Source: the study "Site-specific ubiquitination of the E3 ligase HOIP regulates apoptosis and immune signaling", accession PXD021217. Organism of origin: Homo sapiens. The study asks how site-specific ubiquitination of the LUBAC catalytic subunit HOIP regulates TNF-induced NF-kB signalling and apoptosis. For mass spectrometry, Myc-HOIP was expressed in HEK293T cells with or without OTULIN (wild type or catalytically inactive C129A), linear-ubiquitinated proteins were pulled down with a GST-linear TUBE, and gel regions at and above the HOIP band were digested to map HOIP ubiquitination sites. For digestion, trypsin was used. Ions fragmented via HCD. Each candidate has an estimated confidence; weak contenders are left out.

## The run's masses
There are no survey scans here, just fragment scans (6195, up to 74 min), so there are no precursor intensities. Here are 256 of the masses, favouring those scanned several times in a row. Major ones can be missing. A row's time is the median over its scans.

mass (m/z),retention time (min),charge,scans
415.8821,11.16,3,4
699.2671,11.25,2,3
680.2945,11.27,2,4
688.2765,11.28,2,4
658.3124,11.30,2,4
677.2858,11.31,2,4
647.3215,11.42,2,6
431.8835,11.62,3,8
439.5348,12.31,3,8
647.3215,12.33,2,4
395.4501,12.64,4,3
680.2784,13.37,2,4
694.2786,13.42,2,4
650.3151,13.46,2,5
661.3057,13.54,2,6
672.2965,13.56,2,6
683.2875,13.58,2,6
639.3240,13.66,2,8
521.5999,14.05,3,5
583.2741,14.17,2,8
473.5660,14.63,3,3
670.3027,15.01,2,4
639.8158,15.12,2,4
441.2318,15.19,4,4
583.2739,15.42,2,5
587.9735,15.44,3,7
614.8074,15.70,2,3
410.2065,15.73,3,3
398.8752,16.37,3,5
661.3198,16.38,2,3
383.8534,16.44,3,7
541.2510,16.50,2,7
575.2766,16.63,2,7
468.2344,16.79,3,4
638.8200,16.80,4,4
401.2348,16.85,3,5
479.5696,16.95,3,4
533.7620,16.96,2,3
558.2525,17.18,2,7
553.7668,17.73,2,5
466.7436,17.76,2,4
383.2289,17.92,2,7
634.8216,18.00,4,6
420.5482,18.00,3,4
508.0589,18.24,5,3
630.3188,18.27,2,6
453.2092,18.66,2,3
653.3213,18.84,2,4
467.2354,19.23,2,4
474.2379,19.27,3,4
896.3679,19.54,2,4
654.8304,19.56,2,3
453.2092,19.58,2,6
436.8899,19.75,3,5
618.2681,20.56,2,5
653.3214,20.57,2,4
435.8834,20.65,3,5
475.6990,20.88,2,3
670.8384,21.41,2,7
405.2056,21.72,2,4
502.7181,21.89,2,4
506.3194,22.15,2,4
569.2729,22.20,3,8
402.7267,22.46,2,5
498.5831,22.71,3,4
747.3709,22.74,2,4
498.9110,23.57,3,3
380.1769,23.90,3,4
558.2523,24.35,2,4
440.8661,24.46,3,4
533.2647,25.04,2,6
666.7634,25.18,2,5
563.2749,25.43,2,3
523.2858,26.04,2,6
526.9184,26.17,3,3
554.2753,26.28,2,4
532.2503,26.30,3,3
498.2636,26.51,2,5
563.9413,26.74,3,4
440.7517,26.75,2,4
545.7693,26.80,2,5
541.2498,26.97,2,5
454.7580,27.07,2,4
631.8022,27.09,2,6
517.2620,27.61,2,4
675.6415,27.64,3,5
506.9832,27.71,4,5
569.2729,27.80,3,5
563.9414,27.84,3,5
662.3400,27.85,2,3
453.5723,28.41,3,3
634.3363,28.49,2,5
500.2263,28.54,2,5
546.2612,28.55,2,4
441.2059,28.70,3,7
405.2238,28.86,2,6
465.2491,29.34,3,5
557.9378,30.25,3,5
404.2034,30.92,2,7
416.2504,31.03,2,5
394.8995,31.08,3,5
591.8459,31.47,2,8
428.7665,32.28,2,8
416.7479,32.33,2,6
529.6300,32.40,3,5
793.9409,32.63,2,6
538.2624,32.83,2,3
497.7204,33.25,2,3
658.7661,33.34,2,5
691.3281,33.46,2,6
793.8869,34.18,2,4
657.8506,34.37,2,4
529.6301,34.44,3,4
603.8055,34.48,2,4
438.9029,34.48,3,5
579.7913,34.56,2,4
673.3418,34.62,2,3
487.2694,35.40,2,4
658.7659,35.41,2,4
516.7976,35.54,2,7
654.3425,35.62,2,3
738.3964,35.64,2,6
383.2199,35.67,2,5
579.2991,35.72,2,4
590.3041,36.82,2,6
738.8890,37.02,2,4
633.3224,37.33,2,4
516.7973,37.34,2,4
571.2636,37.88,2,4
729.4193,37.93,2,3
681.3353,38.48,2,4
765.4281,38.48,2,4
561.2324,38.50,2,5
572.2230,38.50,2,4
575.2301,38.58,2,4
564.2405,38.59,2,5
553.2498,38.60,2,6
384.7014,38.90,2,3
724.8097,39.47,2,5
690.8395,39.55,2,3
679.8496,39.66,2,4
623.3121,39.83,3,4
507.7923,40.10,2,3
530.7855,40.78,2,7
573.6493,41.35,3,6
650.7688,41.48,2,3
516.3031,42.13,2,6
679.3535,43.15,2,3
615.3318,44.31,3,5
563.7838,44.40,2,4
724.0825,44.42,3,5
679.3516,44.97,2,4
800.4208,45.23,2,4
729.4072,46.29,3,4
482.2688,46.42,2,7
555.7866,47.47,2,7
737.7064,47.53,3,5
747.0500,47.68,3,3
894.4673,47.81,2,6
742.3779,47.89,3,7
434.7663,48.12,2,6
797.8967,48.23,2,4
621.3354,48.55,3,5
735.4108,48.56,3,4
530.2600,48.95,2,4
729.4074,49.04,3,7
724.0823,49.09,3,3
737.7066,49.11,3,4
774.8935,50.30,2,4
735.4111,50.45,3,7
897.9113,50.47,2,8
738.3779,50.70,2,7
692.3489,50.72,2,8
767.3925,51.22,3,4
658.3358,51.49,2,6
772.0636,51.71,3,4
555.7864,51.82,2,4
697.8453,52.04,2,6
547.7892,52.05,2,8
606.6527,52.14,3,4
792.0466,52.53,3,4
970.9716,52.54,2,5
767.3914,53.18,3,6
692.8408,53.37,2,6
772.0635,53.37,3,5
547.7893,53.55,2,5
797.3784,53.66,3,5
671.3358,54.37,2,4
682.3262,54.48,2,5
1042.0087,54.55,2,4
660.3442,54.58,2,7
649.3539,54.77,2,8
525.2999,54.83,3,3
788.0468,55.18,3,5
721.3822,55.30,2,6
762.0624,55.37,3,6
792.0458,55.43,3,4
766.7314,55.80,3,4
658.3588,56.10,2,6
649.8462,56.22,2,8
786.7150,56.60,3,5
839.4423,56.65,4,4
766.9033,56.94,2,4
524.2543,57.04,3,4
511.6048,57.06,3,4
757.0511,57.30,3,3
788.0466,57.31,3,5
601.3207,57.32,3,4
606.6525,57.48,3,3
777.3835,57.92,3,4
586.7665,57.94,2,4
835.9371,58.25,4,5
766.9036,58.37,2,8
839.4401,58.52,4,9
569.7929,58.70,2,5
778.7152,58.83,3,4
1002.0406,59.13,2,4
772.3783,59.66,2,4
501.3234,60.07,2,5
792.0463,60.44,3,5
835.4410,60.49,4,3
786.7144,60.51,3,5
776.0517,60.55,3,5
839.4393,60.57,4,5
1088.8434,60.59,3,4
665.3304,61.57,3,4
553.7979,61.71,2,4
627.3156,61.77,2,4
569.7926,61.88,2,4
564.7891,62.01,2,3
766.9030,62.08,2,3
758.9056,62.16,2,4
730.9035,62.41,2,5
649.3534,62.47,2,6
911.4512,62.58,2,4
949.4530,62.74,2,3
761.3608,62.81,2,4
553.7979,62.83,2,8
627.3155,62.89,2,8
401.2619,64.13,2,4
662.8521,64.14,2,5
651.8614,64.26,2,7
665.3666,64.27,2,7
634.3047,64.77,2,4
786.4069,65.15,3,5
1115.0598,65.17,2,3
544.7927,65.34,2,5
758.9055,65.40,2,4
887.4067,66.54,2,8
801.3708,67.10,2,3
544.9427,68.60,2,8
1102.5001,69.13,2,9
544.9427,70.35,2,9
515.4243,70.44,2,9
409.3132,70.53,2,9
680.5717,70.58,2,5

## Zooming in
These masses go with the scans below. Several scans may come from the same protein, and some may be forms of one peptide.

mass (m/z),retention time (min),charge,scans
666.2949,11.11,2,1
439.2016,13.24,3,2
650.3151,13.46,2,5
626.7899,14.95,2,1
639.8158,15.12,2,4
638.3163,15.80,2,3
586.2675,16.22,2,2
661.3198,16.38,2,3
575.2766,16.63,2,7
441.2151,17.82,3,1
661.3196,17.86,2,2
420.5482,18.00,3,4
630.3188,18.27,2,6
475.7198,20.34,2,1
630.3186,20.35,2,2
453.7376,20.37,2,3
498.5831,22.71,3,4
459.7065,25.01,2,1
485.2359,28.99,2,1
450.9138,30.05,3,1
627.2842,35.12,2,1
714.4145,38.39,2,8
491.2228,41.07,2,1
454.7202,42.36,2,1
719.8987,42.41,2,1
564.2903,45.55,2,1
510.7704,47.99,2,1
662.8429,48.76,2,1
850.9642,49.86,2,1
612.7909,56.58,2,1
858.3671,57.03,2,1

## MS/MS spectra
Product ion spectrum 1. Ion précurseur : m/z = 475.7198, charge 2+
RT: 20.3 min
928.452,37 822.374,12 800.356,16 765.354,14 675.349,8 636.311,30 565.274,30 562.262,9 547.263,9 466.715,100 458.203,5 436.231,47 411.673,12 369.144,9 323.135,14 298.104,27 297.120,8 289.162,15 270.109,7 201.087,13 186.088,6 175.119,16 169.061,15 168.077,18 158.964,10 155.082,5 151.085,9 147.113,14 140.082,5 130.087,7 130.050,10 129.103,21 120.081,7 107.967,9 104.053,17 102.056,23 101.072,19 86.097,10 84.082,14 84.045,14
Matched peaks:
175.119,y1
289.162,y2
436.231,y3
565.274,y4
636.311,y5
765.354,y6
822.374,y7
186.088,b2
547.263,y4-H2O
168.077,b2-H2O
169.061,b2-NH3
297.120,b3-H2O
298.104,b3-NH3
369.144,b4-NH3
101.072,a1
466.715,prec-H2O 2+
201.087,int(EA)
84.045,imm E-H2O
102.056,imm E
120.081,imm F
ID: QGEAEFNR
Probability correct: 99%
Source protein: Alpha-actinin-4 (ACTN4, O43707)

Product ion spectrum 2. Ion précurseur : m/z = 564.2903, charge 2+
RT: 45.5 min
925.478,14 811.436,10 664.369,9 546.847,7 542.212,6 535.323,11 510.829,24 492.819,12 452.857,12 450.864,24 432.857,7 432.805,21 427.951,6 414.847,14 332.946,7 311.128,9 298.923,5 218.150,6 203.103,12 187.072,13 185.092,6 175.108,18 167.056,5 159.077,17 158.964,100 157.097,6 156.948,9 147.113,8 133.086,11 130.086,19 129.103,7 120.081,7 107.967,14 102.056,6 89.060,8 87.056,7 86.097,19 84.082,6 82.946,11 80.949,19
Matched peaks:
147.113,y1
218.150,y2
535.323,y5
664.369,y6
811.436,y7
925.478,y8
203.103,b2
129.103,y1-H2O
130.086,y1-NH3
185.092,b2-H2O
175.108,a2
84.082,imm K-NH3
86.097,imm L/I
87.056,imm N
102.056,imm E
120.081,imm F
ID: TTNFEGFLAK
Probability correct: 99%
Source protein: Vacuolar protein sorting-associated protein 53 homolog (VPS53, Q5VIR6)

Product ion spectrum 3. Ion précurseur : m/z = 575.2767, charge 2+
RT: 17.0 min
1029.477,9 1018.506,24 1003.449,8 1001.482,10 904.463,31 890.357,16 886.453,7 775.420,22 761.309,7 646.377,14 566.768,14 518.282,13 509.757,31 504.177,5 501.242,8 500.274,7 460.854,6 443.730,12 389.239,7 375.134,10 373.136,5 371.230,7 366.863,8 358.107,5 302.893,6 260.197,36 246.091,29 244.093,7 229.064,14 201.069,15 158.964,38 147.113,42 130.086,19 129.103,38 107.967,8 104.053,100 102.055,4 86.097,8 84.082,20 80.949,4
Matched peaks:
147.113,y1
260.197,y2
389.239,y3
518.282,y4
646.377,y5
775.420,y6
904.463,y7
1018.506,y8
509.757,y8 2+
246.091,b2
375.134,b3
504.177,b4
761.309,b6
890.357,b7
1003.449,b8
129.103,y1-H2O
130.086,y1-NH3
371.230,y3-H2O
500.274,y4-H2O
886.453,y7-H2O
443.730,y7-H2O 2+
1001.482,y8-NH3
501.242,y8-NH3 2+
229.064,b2-NH3
358.107,b3-NH3
566.768,prec-NH3 2+
244.093,int(NE)
373.136,int(NEE)
84.082,imm K-NH3
86.097,imm L/I
102.055,imm E
104.053,imm M
ID: MNEEKEELK
Probability correct: 99%
Source protein: TNFAIP3-interacting protein 1 (TNIP1, Q15025)

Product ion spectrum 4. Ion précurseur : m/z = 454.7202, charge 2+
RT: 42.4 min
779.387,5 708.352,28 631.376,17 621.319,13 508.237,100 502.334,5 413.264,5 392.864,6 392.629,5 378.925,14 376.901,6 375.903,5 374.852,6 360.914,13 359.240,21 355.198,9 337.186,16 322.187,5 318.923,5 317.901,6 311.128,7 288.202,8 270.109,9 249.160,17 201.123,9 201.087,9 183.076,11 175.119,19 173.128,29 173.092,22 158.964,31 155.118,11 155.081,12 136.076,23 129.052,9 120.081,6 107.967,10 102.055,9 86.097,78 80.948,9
Matched peaks:
175.119,y1
288.202,y2
359.240,y3
508.237,y4
621.319,y5
708.352,y6
779.387,y7
201.087,b2
183.076,b2-H2O
270.109,b3-H2O
102.055,a1
173.092,a2
173.128,int(SI-CO)
201.123,int(SI)
86.097,imm L/I
ID: EASIC[+45.9877]ALR
Probability correct: 90%
Source protein: Nuclear valosin-containing protein-like (NVL, O15381)

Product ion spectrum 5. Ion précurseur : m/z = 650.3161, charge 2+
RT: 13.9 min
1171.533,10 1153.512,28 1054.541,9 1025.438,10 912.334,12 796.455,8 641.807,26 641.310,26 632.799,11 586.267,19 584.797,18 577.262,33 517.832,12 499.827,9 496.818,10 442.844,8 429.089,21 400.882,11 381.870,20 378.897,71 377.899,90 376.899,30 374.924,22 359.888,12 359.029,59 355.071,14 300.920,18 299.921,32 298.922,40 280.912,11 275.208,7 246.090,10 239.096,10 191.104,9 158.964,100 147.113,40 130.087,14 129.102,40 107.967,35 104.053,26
Against scan 3, this peptide measures about 150.08 Da heavier. Recurring here: that scan's b2 and y1. Moved by the same mass, divided by the ion's charge: scan 3's b8 to 1153.512 (b9 here), y5 to 796.455 (y6 here), y7 to 1054.541 (y8 here), y8 2+ to 584.797 (y9 2+ here).
Matched peaks:
147.113,y1
275.208,y2
796.455,y6
1054.541,y8
584.797,y9 2+
246.090,b2
912.334,b7
1153.512,b9
577.262,b9 2+
129.102,y1-H2O
130.087,y1-NH3
641.310,prec-H2O 2+
641.807,prec-NH3 2+
104.053,imm M
ID: MNEEKEELKK and a sodium ion in place of a proton (+21.982 Da), position not fixed by the fragments
Probability correct: 90%
Source protein: TNFAIP3-interacting protein 1 (TNIP1, Q15025)

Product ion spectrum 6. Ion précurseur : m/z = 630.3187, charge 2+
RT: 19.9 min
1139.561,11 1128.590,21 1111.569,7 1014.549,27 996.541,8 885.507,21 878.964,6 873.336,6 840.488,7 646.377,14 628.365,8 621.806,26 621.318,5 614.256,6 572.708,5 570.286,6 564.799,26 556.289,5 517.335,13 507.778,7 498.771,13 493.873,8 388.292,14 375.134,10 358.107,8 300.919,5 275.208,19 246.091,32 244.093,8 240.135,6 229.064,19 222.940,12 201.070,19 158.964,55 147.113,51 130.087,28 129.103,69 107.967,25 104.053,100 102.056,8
Relative to scan 5, this peptide measures about 39.99 Da lighter. Recurring here: scan 5's b2, y1 and y2. Shifted by that mass, divided by the ion's charge: that scan's y8 to 1014.549, y9 2+ to 564.799.
Matched peaks:
147.113,y1
275.208,y2
388.292,y3
517.335,y4
646.377,y5
885.507,y7
1014.549,y8
507.778,y8 2+
1128.590,y9
564.799,y9 2+
246.091,b2
375.134,b3
614.256,b5
129.103,y1-H2O
130.087,y1-NH3
628.365,y5-H2O
996.541,y8-H2O
498.771,y8-H2O 2+
1111.569,y9-NH3
556.289,y9-NH3 2+
229.064,b2-NH3
358.107,b3-NH3
621.318,prec-H2O 2+
621.806,prec-NH3 2+
240.135,int(E(-18.01)K)
244.093,int(NE)
102.056,imm E
104.053,imm M
ID: MNEE(-18.01)KEELKK
Probability correct: 75%
Could also be: none of these, probability 25%
Source protein: TNFAIP3-interacting protein 1 (TNIP1, Q15025), if the peptide is right

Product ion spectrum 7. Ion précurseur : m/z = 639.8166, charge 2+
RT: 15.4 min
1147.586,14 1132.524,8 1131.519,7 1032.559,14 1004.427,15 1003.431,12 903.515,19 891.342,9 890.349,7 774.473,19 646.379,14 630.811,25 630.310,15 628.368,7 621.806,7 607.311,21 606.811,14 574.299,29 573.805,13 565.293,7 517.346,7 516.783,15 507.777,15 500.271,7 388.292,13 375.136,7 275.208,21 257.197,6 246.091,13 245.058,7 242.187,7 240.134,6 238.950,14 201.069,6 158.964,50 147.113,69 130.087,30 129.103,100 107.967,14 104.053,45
Relative to scan 5, this peptide measures about 21.00 Da lighter. The peaks in common include scan 5's y1 and y2. Shifted by that mass, divided by the ion's charge: scan 5's b7 to 891.342, b9 to 1132.524, y9 2+ to 574.299.
Matched peaks:
147.113,y1
275.208,y2
388.292,y3
646.379,y5
774.473,y6
903.515,y7
1032.559,y8
516.783,y8 2+
1147.586,y9
574.299,y9 2+
891.342,b7
1004.427,b8
1132.524,b9
129.103,y1-H2O
130.087,y1-NH3
257.197,y2-H2O
628.368,y5-H2O
507.777,y8-H2O 2+
565.293,y9-H2O 2+
630.811,prec-H2O 2+
242.187,int(LK)
500.271,int(KEEL)
104.053,imm M
ID: MN(+0.98)EEKEELKK
Probability correct: 99%
Source protein: TNFAIP3-interacting protein 1 (TNIP1, Q15025)

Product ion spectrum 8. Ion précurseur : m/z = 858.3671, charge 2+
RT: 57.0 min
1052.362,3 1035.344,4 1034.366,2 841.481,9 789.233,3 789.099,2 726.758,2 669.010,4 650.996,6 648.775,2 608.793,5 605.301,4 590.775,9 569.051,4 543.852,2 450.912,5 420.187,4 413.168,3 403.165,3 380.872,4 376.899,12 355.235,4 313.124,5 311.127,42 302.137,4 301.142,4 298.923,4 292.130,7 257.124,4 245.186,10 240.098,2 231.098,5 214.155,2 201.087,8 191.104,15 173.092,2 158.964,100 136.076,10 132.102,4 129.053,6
Matched peaks:
132.102,y1
245.186,y2
201.087,b2
302.137,b3
1052.362,b9
355.235,y3-H2O
413.168,b4-H2O
1035.344,b9-NH3
173.092,a2
136.076,imm Y
ID: AETEC[+45.9877]QNTEYQQLL
Probability correct: 85%
Could also be: none of these, probability 15%
Source protein: Keratin, type I cytoskeletal 10 (KRT10, P13645) (or a close relative), a common contaminant

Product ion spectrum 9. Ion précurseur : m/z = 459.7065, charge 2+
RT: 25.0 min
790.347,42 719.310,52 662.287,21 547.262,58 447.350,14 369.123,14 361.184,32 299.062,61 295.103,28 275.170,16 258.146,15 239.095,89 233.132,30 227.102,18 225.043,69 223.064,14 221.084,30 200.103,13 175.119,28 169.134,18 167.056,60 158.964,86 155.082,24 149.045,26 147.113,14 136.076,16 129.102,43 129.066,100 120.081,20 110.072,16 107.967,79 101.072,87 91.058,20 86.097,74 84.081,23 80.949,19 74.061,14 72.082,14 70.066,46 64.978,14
Matched peaks:
175.119,y1
361.184,y3
547.262,y4
662.287,y5
719.310,y6
790.347,y7
129.066,b2
200.103,b3
101.072,a2
ID: GAAGDWGER
Probability correct: 99%
Source protein: Nucleolar and coiled-body phosphoprotein 1 (NOLC1, Q14978)

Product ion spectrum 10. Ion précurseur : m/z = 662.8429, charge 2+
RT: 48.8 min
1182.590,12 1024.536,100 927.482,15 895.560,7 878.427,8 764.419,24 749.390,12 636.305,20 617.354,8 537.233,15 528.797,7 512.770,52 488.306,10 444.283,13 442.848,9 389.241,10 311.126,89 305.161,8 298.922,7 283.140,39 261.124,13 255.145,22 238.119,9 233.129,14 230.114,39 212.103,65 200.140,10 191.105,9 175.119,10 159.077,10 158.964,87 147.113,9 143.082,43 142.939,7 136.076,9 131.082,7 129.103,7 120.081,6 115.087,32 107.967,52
Matched peaks:
147.113,y1
389.241,y3
488.306,y4
617.354,y5
764.419,y6
927.482,y7
1024.536,y8
512.770,y8 2+
143.082,b2
230.114,b3
129.103,y1-H2O
212.103,b3-H2O
283.140,b4-H2O
115.087,a2
131.082,int(AS-CO)
159.077,int(AS)
233.129,int(PY-CO)
261.124,int(PY)
537.233,int(PYFE)
636.305,int(PYFEV)
749.390,int(PYFEVL)
120.081,imm F
136.076,imm Y
ID: AASAPYFEVLEK
Probability correct: 99%
Source protein: Gamma-tubulin complex component 2 (TUBGCP2, Q9BSJ2)

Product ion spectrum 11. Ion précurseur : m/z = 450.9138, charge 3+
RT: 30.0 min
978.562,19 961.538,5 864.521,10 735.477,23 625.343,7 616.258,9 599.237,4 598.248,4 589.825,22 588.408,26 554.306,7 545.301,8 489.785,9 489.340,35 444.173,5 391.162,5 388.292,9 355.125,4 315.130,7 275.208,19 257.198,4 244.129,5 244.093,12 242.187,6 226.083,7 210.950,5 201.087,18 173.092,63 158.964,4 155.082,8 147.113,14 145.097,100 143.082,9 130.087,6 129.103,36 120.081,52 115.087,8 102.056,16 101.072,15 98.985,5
Matched peaks:
147.113,y1
275.208,y2
388.292,y3
489.340,y4
588.408,y5
735.477,y6
864.521,y7
978.562,y8
489.785,y8 2+
554.306,y9 2+
589.825,y10 2+
625.343,y11 2+
173.092,b2
244.129,b3
616.258,b6
129.103,y1-H2O
130.087,y1-NH3
257.198,y2-H2O
961.538,y8-NH3
545.301,y9-H2O 2+
155.082,b2-H2O
598.248,b6-H2O
599.237,b6-NH3
145.097,a2
115.087,int(AA-CO)
143.082,int(AA)
201.087,int(AE)
226.083,int(EN-H2O)
242.187,int(LK)
244.093,int(EN)
315.130,int(AEN)
391.162,int(NEF)
444.173,int(AENE)
102.056,imm E
120.081,imm F
ID: TAAENEFVTLKK
Probability correct: 99%
Source protein: Keratin, type II cytoskeletal 6B (KRT6B, P04259) (or a close relative), a common contaminant

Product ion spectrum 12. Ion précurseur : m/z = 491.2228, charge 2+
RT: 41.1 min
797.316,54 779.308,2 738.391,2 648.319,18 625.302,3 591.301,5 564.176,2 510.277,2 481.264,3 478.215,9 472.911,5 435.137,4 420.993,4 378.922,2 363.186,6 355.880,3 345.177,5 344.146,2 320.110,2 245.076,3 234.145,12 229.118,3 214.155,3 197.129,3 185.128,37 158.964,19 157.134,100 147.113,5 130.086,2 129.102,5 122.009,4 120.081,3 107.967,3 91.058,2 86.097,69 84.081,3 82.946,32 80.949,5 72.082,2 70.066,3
Matched peaks:
147.113,y1
234.145,y2
363.186,y3
478.215,y4
591.301,y5
648.319,y6
797.316,y7
185.128,b2
129.102,y1-H2O
130.086,y1-NH3
345.177,y3-H2O
779.308,y7-H2O
157.134,a2
229.118,int(LD)
245.076,int(DE)
320.110,int(LC[+45.9877]G)
435.137,int(C[+45.9877]GLD)
84.081,imm K-NH3
86.097,imm L/I
ID: ALC[+45.9877]GLDESK
Probability correct: 90%
Source protein: Lon protease homolog, mitochondrial (LONP1, P36776)

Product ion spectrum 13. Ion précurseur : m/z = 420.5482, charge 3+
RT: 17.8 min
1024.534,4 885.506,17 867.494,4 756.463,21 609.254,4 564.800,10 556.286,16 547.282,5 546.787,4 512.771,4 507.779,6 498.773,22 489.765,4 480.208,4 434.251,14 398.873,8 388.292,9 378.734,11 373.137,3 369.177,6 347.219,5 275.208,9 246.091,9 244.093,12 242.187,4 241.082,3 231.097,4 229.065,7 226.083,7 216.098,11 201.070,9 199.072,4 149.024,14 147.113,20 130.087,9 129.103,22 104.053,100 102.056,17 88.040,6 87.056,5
Matched peaks:
147.113,y1
275.208,y2
388.292,y3
756.463,y6
378.734,y6 2+
885.506,y7
507.779,y8 2+
564.800,y9 2+
246.091,b2
129.103,y1-H2O
130.087,y1-NH3
867.494,y7-H2O
434.251,y7-H2O 2+
498.773,y8-H2O 2+
556.286,y9-NH3 2+
229.065,b2-NH3
216.098,int(NE-CO)
226.083,int(NE-H2O)
241.082,int(EE(-18.01))
242.187,int(LK)
244.093,int(NE)
369.177,int(KEE(-18.01))
373.137,int(NEE)
87.056,imm N
102.056,imm E
104.053,imm M
ID: MNEEKEE(-18.01)LKK
Probability correct: 45%
Could also be: MNEEKE(-18.01)ELKK, probability 45%
Source protein: TNFAIP3-interacting protein 1 (TNIP1, Q15025)

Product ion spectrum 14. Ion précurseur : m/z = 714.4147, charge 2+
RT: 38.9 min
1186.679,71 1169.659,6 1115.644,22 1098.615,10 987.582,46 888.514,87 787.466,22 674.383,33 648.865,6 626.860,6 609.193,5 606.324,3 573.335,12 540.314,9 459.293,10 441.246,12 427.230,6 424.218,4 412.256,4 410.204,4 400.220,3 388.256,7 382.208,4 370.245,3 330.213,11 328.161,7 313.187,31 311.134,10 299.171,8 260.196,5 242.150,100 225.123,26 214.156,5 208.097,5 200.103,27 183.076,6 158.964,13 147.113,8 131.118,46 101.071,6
Matched peaks: no assignments
ID: not identified

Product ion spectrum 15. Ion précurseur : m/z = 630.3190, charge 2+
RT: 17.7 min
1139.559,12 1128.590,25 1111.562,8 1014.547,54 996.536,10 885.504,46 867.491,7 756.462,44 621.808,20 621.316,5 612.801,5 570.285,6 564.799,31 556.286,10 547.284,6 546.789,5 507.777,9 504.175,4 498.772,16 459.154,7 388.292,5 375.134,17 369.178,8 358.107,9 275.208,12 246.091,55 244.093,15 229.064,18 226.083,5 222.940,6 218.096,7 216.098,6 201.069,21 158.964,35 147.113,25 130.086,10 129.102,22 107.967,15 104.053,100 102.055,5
Matched peaks:
147.113,y1
275.208,y2
388.292,y3
756.462,y6
885.504,y7
1014.547,y8
507.777,y8 2+
1128.590,y9
564.799,y9 2+
246.091,b2
375.134,b3
504.175,b4
129.102,y1-H2O
130.086,y1-NH3
867.491,y7-H2O
996.536,y8-H2O
498.772,y8-H2O 2+
1111.562,y9-NH3
556.286,y9-NH3 2+
229.064,b2-NH3
358.107,b3-NH3
218.096,a2
621.316,prec-H2O 2+
621.808,prec-NH3 2+
216.098,int(NE-CO)
226.083,int(NE-H2O)
244.093,int(NE)
369.178,int(KEE(-18.01))
102.055,imm E
104.053,imm M
ID: MNEEKEE(-18.01)LKK
Probability correct: 45%
Could also be: MNEEKE(-18.01)ELKK, probability 45%; none of these, probability 10%
Source protein: TNFAIP3-interacting protein 1 (TNIP1, Q15025)

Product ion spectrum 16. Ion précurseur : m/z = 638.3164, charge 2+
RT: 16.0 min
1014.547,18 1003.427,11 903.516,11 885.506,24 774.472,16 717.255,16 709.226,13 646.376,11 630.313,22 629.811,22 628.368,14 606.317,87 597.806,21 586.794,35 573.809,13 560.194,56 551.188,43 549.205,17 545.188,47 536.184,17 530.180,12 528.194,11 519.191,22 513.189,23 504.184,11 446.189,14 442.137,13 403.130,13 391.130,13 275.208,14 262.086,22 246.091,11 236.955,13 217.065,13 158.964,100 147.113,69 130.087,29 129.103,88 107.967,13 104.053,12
Matched peaks: no assignments
ID: no reliable match

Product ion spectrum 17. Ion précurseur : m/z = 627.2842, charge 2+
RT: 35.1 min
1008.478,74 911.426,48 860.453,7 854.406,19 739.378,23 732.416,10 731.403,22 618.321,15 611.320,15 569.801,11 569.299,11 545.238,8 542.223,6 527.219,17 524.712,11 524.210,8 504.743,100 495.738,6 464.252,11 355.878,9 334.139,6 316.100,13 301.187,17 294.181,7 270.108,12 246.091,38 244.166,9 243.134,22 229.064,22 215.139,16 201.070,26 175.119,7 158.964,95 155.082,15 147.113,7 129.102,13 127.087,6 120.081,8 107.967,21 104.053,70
Matched peaks:
147.113,y1
244.166,y2
301.187,y3
464.252,y4
611.320,y5
739.378,y7
854.406,y8
911.426,y9
1008.478,y10
504.743,y10 2+
246.091,b2
129.102,y1-H2O
495.738,y10-H2O 2+
229.064,b2-NH3
127.087,int(PG-CO)
155.082,int(PG)
270.108,int(PGD)
545.238,int(PGDGAF)
104.053,imm M
120.081,imm F
ID: MNPGDGAFYGPK
Probability correct: 99%
Source protein: Threonine--tRNA ligase 2, cytoplasmic (TARS3, A2RTX5)

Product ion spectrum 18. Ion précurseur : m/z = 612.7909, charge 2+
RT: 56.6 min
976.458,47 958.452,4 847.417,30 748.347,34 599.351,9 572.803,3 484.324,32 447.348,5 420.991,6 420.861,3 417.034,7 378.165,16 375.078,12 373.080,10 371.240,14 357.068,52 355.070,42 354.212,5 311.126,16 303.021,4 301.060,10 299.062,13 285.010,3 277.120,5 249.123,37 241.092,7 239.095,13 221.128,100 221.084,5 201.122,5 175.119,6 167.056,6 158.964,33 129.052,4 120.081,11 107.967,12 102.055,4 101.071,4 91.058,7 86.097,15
Matched peaks:
175.119,y1
371.240,y3
484.324,y4
599.351,y5
748.347,y6
847.417,y7
976.458,y8
249.123,b2
378.165,b3
354.212,y3-NH3
958.452,y8-H2O
221.128,a2
277.120,int(FE)
86.097,imm L/I
102.055,imm E
120.081,imm F
ID: TFEVC[+45.9877]DLPVR
Probability correct: 90%
Source protein: Coatomer subunit beta' (COPB2, P35606)

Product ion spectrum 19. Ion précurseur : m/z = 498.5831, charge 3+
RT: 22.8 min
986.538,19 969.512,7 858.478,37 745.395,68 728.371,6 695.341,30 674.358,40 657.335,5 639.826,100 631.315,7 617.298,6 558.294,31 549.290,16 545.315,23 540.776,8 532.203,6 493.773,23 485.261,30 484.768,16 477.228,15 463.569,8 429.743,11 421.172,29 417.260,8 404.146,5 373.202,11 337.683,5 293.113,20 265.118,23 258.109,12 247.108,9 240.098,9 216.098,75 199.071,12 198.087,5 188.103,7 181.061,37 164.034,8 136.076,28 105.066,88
Matched peaks:
417.260,y3
545.315,y4
674.358,y5
337.683,y5 2+
745.395,y6
373.202,y6 2+
858.478,y7
429.743,y7 2+
986.538,y8
493.773,y8 2+
558.294,y9 2+
639.826,y10 2+
216.098,b2
657.335,y5-NH3
728.371,y6-NH3
969.512,y8-NH3
484.768,y8-H2O 2+
485.261,y8-NH3 2+
549.290,y9-H2O 2+
631.315,y10-NH3 2+
695.341,y11-NH3 2+
198.087,b2-H2O
199.071,b2-NH3
188.103,a2
240.098,int(EQ-H2O)
258.109,int(EQ)
265.118,int(YE-CO)
293.113,int(YE)
421.172,int(QYE)
136.076,imm Y
ID: SQYEQLAEQNRK
Probability correct: 99%
Source protein: Keratin, type I cytoskeletal 10 (KRT10, P13645) (or a close relative), a common contaminant

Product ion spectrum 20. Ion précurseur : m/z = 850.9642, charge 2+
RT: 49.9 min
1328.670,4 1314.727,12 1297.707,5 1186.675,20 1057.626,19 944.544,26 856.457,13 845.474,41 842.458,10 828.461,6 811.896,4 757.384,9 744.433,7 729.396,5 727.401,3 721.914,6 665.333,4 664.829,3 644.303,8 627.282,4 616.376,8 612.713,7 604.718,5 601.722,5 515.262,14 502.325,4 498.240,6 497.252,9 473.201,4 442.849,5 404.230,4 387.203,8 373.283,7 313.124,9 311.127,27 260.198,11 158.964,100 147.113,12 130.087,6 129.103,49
Matched peaks:
147.113,y1
260.198,y2
373.283,y3
757.384,b7
1328.670,b12
664.829,b12 2+
129.103,y1-H2O
130.087,y1-NH3
842.458,prec-NH3 2+
665.333,b12 2+ isotope
ID: ENIESLAHALVEIIK with a sodium ion in place of a proton (+21.982 Da) (unlocalised)
Probability correct: 40%
Could also be: none of these, probability 60%
Source protein: DNA repair protein RAD50 (RAD50, Q92878), if the peptide is right

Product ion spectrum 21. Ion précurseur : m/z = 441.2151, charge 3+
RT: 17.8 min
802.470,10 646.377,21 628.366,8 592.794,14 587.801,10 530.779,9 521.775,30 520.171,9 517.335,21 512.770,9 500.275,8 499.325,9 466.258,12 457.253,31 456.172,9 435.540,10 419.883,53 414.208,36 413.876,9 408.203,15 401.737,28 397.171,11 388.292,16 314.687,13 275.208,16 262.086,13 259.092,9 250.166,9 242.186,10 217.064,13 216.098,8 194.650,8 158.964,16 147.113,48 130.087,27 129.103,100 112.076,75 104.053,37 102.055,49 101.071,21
Against scan 7, this peptide measures about 43.00 Da heavier. Shared peaks include that scan's y1, y2, y3 and y5.
Matched peaks:
147.113,y1
275.208,y2
388.292,y3
194.650,y3 2+
517.335,y4
646.377,y5
802.470,y6
401.737,y6 2+
466.258,y7 2+
530.779,y8 2+
587.801,y9 2+
262.086,b2
520.171,b4
129.103,y1-H2O
130.087,y1-NH3
499.325,y4-H2O
250.166,y4-H2O 2+
628.366,y5-H2O
314.687,y5-H2O 2+
457.253,y7-H2O 2+
521.775,y8-H2O 2+
456.172,b4-CH4SO
419.883,prec-CH4SO 3+
435.540,prec-NH3 3+
242.186,int(LK)
259.092,int(EE)
500.275,int(EELK)
102.055,imm E
104.053,imm M
ID: M(+15.99)NEEK(+27.99)EELKK
Probability correct: 90%
Source protein: TNFAIP3-interacting protein 1 (TNIP1, Q15025)

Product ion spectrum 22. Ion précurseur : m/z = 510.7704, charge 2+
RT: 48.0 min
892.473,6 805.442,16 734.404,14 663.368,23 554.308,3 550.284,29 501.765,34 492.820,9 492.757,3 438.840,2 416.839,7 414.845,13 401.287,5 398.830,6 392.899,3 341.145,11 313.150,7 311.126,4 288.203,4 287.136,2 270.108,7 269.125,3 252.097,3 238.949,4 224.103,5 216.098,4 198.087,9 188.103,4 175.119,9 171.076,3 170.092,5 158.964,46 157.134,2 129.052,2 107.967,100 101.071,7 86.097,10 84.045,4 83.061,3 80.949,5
Matched peaks:
175.119,y1
288.203,y2
401.287,y3
550.284,y4
663.368,y5
734.404,y6
805.442,y7
892.473,y8
216.098,b2
287.136,b3
198.087,b2-H2O
269.125,b3-H2O
270.108,b3-NH3
341.145,b4-NH3
101.071,a1
188.103,a2
501.765,prec-H2O 2+
84.045,imm Q-NH3
86.097,imm L/I
ID: QSAALC[+45.9877]LLR
Probability correct: 90%
Source protein: AP-2 complex subunit alpha-1 (AP2A1, O95782) (or a close relative)

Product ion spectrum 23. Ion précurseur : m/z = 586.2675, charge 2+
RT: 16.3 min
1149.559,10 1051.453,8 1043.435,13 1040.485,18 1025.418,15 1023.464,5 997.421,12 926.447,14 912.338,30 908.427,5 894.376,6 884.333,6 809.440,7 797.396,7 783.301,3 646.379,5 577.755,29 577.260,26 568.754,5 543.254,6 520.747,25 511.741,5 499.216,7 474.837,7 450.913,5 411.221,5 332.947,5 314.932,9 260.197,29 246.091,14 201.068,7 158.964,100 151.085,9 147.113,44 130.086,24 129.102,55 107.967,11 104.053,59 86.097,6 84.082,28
Against scan 3, this peptide measures about 21.98 Da heavier. The peaks in common include scan 3's b2, y1 and y2. Shifted by that mass: scan 3's b6 to 783.301, b7 to 912.338, b8 to 1025.418, y6 to 797.396, y7 to 926.447.
Matched peaks:
147.113,y1
260.197,y2
797.396,y6
926.447,y7
1040.485,y8
520.747,y8 2+
246.091,b2
783.301,b6
912.338,b7
1025.418,b8
129.102,y1-H2O
130.086,y1-NH3
908.427,y7-H2O
1023.464,y8-NH3
511.741,y8-H2O 2+
997.421,a8
577.260,prec-H2O 2+
577.755,prec-NH3 2+
84.082,imm K-NH3
86.097,imm L/I
104.053,imm M
ID: MNEEKEELK with a sodium ion in place of a proton (+21.982 Da) (unlocalised)
Probability correct: 90%
Source protein: TNFAIP3-interacting protein 1 (TNIP1, Q15025)

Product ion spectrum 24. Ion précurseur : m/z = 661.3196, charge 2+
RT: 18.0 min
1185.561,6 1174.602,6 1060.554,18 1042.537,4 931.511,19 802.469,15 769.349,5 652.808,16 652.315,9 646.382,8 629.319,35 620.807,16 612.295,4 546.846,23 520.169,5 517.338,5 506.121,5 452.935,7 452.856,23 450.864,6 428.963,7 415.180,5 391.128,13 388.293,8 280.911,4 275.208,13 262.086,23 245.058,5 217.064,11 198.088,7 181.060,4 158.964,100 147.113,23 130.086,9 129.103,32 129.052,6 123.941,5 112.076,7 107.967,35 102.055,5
The same neutral mass as scan 21, at another charge and at about the same time. The peaks in common include that scan's b2, b4, y1, y2, y3, y4, y5 and y6.
Matched peaks:
147.113,y1
275.208,y2
388.293,y3
517.338,y4
646.382,y5
802.469,y6
931.511,y7
1060.554,y8
1174.602,y9
262.086,b2
391.128,b3
520.169,b4
129.103,y1-H2O
130.086,y1-NH3
1042.537,y8-H2O
198.088,b2-CH4SO
245.058,b2-NH3
629.319,prec-CH4SO 2+
652.315,prec-H2O 2+
652.808,prec-NH3 2+
415.180,int(EEK(+27.99))
102.055,imm E
ID: M(+15.99)NEEK(+27.99)EELKK
Probability correct: 90%
Source protein: TNFAIP3-interacting protein 1 (TNIP1, Q15025)

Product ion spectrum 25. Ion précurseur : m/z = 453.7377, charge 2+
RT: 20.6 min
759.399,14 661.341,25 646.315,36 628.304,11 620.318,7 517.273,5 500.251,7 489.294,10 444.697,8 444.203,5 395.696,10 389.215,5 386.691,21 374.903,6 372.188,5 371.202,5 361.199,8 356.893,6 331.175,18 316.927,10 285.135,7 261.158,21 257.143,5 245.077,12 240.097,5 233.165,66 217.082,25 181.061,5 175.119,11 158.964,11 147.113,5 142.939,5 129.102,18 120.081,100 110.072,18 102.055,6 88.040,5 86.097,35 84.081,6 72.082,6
Matched peaks:
147.113,y1
389.215,y3
517.273,y4
759.399,y6
261.158,b2
646.315,b5
129.102,y1-H2O
371.202,y6-H2O 2+
372.188,b3-H2O
500.251,b4-H2O
628.304,b5-H2O
233.165,a2
84.081,imm K-NH3
86.097,imm L/I
102.055,imm E
120.081,imm F
ID: FLEQQNK
Probability correct: 99%
Source protein: Keratin, type II cytoskeletal 5 (KRT5, P13647) (or a close relative), a common contaminant

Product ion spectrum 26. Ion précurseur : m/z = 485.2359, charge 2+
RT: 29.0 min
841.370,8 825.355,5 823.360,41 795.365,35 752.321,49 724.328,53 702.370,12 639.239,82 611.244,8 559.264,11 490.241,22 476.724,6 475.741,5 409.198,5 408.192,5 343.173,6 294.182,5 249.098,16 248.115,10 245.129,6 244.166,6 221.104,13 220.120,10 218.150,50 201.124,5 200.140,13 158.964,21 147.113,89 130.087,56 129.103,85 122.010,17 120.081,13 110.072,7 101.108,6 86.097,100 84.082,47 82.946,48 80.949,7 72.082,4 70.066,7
Matched peaks:
147.113,y1
218.150,y2
343.173,b3
490.241,b4
639.239,b5
752.321,b6
823.360,b7
129.103,y1-H2O
130.087,y1-NH3
200.140,y2-H2O
201.124,y2-NH3
611.244,a5
724.328,a6
795.365,a7
476.724,prec-NH3 2+
84.082,imm K-NH3
86.097,imm L/I
101.108,imm K
120.081,imm F
ID: RGEFC[+45.9877]IAK
Probability correct: 90%
Source protein: Staphylococcal nuclease domain-containing protein 1 (SND1, Q7KZF4)

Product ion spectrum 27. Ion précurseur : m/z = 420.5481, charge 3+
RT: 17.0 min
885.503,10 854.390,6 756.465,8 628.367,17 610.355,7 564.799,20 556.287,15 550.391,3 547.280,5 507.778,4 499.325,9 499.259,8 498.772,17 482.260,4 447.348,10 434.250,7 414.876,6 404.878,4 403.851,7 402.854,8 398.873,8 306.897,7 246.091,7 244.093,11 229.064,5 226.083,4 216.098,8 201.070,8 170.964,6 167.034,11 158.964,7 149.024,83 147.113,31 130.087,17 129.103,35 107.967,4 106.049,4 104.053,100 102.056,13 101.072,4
Relative to scan 5, the neutral mass is about 40.00 Da lighter. Shared peaks include that scan's b2 and y1. Shifted by that mass, divided by the ion's charge: that scan's y6 to 756.465, y9 2+ to 564.799.
Matched peaks:
147.113,y1
499.325,y4
628.367,y5
756.465,y6
885.503,y7
507.778,y8 2+
564.799,y9 2+
246.091,b2
129.103,y1-H2O
130.087,y1-NH3
610.355,y5-H2O
434.250,y7-H2O 2+
498.772,y8-H2O 2+
499.259,y8-NH3 2+
556.287,y9-NH3 2+
229.064,b2-NH3
414.876,prec-NH3 3+
216.098,int(NE-CO)
226.083,int(NE-H2O)
244.093,int(NE)
482.260,int(KEE(-18.01)L)
102.056,imm E
104.053,imm M
ID: MNEEKEE(-18.01)LKK
Probability correct: 70%
Could also be: MNEEKE(-18.01)ELKK, probability 20%
Source protein: TNFAIP3-interacting protein 1 (TNIP1, Q15025)

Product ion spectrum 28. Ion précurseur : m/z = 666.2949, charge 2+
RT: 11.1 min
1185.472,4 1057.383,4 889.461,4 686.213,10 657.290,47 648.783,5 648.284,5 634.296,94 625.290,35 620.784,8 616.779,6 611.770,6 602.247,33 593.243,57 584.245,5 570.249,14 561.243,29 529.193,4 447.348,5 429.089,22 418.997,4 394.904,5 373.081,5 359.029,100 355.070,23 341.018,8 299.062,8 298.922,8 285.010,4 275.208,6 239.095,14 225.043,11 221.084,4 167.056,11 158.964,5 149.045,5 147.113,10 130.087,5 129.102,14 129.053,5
Matched peaks: no assignments
ID: no confident match

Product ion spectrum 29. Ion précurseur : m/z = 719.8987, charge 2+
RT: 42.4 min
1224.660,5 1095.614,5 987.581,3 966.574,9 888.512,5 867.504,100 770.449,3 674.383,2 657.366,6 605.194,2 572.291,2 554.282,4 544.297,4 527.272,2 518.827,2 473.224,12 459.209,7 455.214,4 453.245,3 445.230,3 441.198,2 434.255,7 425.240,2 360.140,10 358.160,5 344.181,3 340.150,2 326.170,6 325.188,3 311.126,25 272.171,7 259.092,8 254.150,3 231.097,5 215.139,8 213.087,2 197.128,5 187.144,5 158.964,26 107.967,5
Matched peaks:
272.171,y2
657.366,y6
770.449,y7
867.504,y8
434.255,y8 2+
966.574,y9
1095.614,y10
1224.660,y11
215.139,b2
344.181,b3
473.224,b4
572.291,b5
197.128,b2-H2O
326.170,b3-H2O
455.214,b4-H2O
554.282,b5-H2O
187.144,a2
445.230,a4
544.297,a5
213.087,int(TE-H2O)
231.097,int(TE)
259.092,int(EE)
340.150,int(EEV-H2O)
358.160,int(EEV)
360.140,int(TEE)
459.209,int(TEEV)
ID: LTEEVPLGQSIPR
Probability correct: 99%
Source protein: E3 ubiquitin-protein ligase RNF31 (RNF31, Q96EP0)

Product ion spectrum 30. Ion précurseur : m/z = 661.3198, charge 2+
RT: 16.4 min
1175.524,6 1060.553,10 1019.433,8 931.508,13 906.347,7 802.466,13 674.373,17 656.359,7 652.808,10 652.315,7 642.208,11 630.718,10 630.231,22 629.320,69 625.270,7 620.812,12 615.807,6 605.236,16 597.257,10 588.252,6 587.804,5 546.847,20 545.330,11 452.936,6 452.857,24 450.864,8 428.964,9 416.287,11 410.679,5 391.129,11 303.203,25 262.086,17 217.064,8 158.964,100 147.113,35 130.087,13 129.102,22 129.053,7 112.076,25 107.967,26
Same precursor as scan 24, but 2 min earlier. A modification may sit on another residue here, which would move the fragments between the two sites. Recurring here: scan 24's b2, b3, y1, y6, y7 and y8.
Matched peaks:
147.113,y1
303.203,y2
416.287,y3
545.330,y4
674.373,y5
802.466,y6
931.508,y7
1060.553,y8
587.804,y9 2+
262.086,b2
391.129,b3
906.347,b7
1019.433,b8
1175.524,b9
129.102,y1-H2O
130.087,y1-NH3
656.359,y5-H2O
629.320,prec-CH4SO 2+
652.315,prec-H2O 2+
652.808,prec-NH3 2+
ID: M(+15.99)NEEKEELK(+27.99)K
Probability correct: 90%
Source protein: TNFAIP3-interacting protein 1 (TNIP1, Q15025)

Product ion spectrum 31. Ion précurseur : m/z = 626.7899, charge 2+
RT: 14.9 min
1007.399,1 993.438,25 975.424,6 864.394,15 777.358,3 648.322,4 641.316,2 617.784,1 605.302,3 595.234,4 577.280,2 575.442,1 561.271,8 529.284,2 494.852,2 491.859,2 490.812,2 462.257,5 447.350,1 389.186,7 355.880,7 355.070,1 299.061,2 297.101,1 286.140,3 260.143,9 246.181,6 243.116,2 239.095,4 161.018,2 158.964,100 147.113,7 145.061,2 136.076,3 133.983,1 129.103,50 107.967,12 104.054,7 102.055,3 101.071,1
Matched peaks:
147.113,y1
246.181,y2
462.257,y4
577.280,y5
648.322,y6
777.358,y7
864.394,y8
993.438,y9
561.271,y10 2+
260.143,b2
389.186,b3
1007.399,b9
129.103,y1-H2O
975.424,y9-H2O
243.116,b2-NH3
617.784,prec-H2O 2+
102.055,imm E
104.054,imm M
ID: MKESEADSEVK
Probability correct: 99%
Source protein: Threonine--tRNA ligase 2, cytoplasmic (TARS3, A2RTX5)

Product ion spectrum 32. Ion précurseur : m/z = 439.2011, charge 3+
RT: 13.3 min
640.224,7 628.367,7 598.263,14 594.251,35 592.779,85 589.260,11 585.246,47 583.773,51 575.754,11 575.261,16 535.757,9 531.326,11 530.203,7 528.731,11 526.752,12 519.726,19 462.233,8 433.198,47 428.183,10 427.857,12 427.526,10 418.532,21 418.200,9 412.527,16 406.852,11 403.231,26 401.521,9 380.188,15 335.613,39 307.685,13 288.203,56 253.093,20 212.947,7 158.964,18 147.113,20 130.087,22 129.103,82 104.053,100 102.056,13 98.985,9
Matched peaks:
147.113,y1
535.757,y8 2+
592.779,y9 2+
335.613,b5 2+
585.246,b9 2+
129.103,y1-H2O
130.087,y1-NH3
628.367,y5-H2O
462.233,y7-H2O 2+
526.752,y8-H2O 2+
583.773,y9-H2O 2+
433.198,prec-H2O 3+
102.056,imm E
104.053,imm M
ID: MNEEKEELKK, carrying a calcium ion in place of two protons (+37.947 Da) at an undetermined site
Probability correct: 40%
Could also be: none of these, probability 60%
Source protein: TNFAIP3-interacting protein 1 (TNIP1, Q15025), if the peptide is right

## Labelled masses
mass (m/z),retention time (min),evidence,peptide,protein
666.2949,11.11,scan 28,unknown,-
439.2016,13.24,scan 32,MNEEKEELKK with a calcium ion in place of two protons (+37.947 Da); the site is not settled (only a guess),"TNIP1, if the peptide is right"
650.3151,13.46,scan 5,MNEEKEELKK + a sodium ion in place of a proton (+21.982 Da) (site open),TNIP1
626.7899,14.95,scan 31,MKESEADSEVK,TARS3
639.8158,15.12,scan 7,MN(+0.98)EEKEELKK,TNIP1
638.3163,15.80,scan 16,unknown,-
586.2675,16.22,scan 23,MNEEKEELK with a sodium ion in place of a proton (+21.982 Da); the site is not settled,TNIP1
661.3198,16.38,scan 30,M(+15.99)NEEKEELK(+27.99)K,TNIP1
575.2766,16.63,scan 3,MNEEKEELK,TNIP1
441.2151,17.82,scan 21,M(+15.99)NEEK(+27.99)EELKK,TNIP1
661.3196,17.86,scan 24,M(+15.99)NEEK(+27.99)EELKK,TNIP1
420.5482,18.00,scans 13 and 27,MNEEKEE(-18.01)LKK (site uncertain),TNIP1
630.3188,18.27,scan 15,MNEEKEE(-18.01)LKK (site uncertain),TNIP1
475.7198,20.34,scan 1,QGEAEFNR,ACTN4
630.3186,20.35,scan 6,MNEE(-18.01)KEELKK (uncertain),"TNIP1, if the peptide is right"
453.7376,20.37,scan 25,FLEQQNK,"KRT5 (or a close relative), a contaminant"
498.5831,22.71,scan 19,SQYEQLAEQNRK,"KRT10 (or a close relative), a contaminant"
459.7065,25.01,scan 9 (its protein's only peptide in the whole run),GAAGDWGER,NOLC1 (rests on one peptide)
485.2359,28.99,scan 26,RGEFC[+45.9877]IAK,SND1
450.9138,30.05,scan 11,TAAENEFVTLKK,"KRT6B (or a close relative), a contaminant"
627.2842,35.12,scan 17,MNPGDGAFYGPK,TARS3
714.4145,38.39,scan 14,unknown,-
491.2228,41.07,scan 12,ALC[+45.9877]GLDESK,LONP1
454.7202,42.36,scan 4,EASIC[+45.9877]ALR,NVL
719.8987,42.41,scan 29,LTEEVPLGQSIPR,RNF31
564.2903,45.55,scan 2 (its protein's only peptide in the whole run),TTNFEGFLAK,VPS53 (rests on one peptide)
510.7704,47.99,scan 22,QSAALC[+45.9877]LLR,AP2A1 (or a close relative)
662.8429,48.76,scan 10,AASAPYFEVLEK,TUBGCP2
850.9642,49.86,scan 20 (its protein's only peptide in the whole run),"ENIESLAHALVEIIK and a sodium ion in place of a proton (+21.982 Da), position not fixed by the fragments (only a guess)","RAD50, if the peptide is right (rests on one peptide)"
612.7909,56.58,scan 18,TFEVC[+45.9877]DLPVR,COPB2
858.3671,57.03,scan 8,AETEC[+45.9877]QNTEYQQLL,"KRT10 (or a close relative), a contaminant"

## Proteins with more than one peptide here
- Scans 3, 5, 7, 13, 15, 21, 23, 24, 27 and 30: 2 peptides of TNFAIP3-interacting protein 1 (TNIP1, Q15025). These scans cover residues 483-492 of its 636 residues. Scans 6 and 32 may belong here too.
- Scans 8 and 19: 2 peptides of Keratin, type I cytoskeletal 10 (KRT10, P13645), a common contaminant. These scans cover residues 323-334 and 423-436 of its 584 residues.
- Scans 17 and 31: 2 peptides of Threonine--tRNA ligase 2, cytoplasmic (TARS3, A2RTX5). These scans cover residues 115-125 and 611-622 of its 802 residues.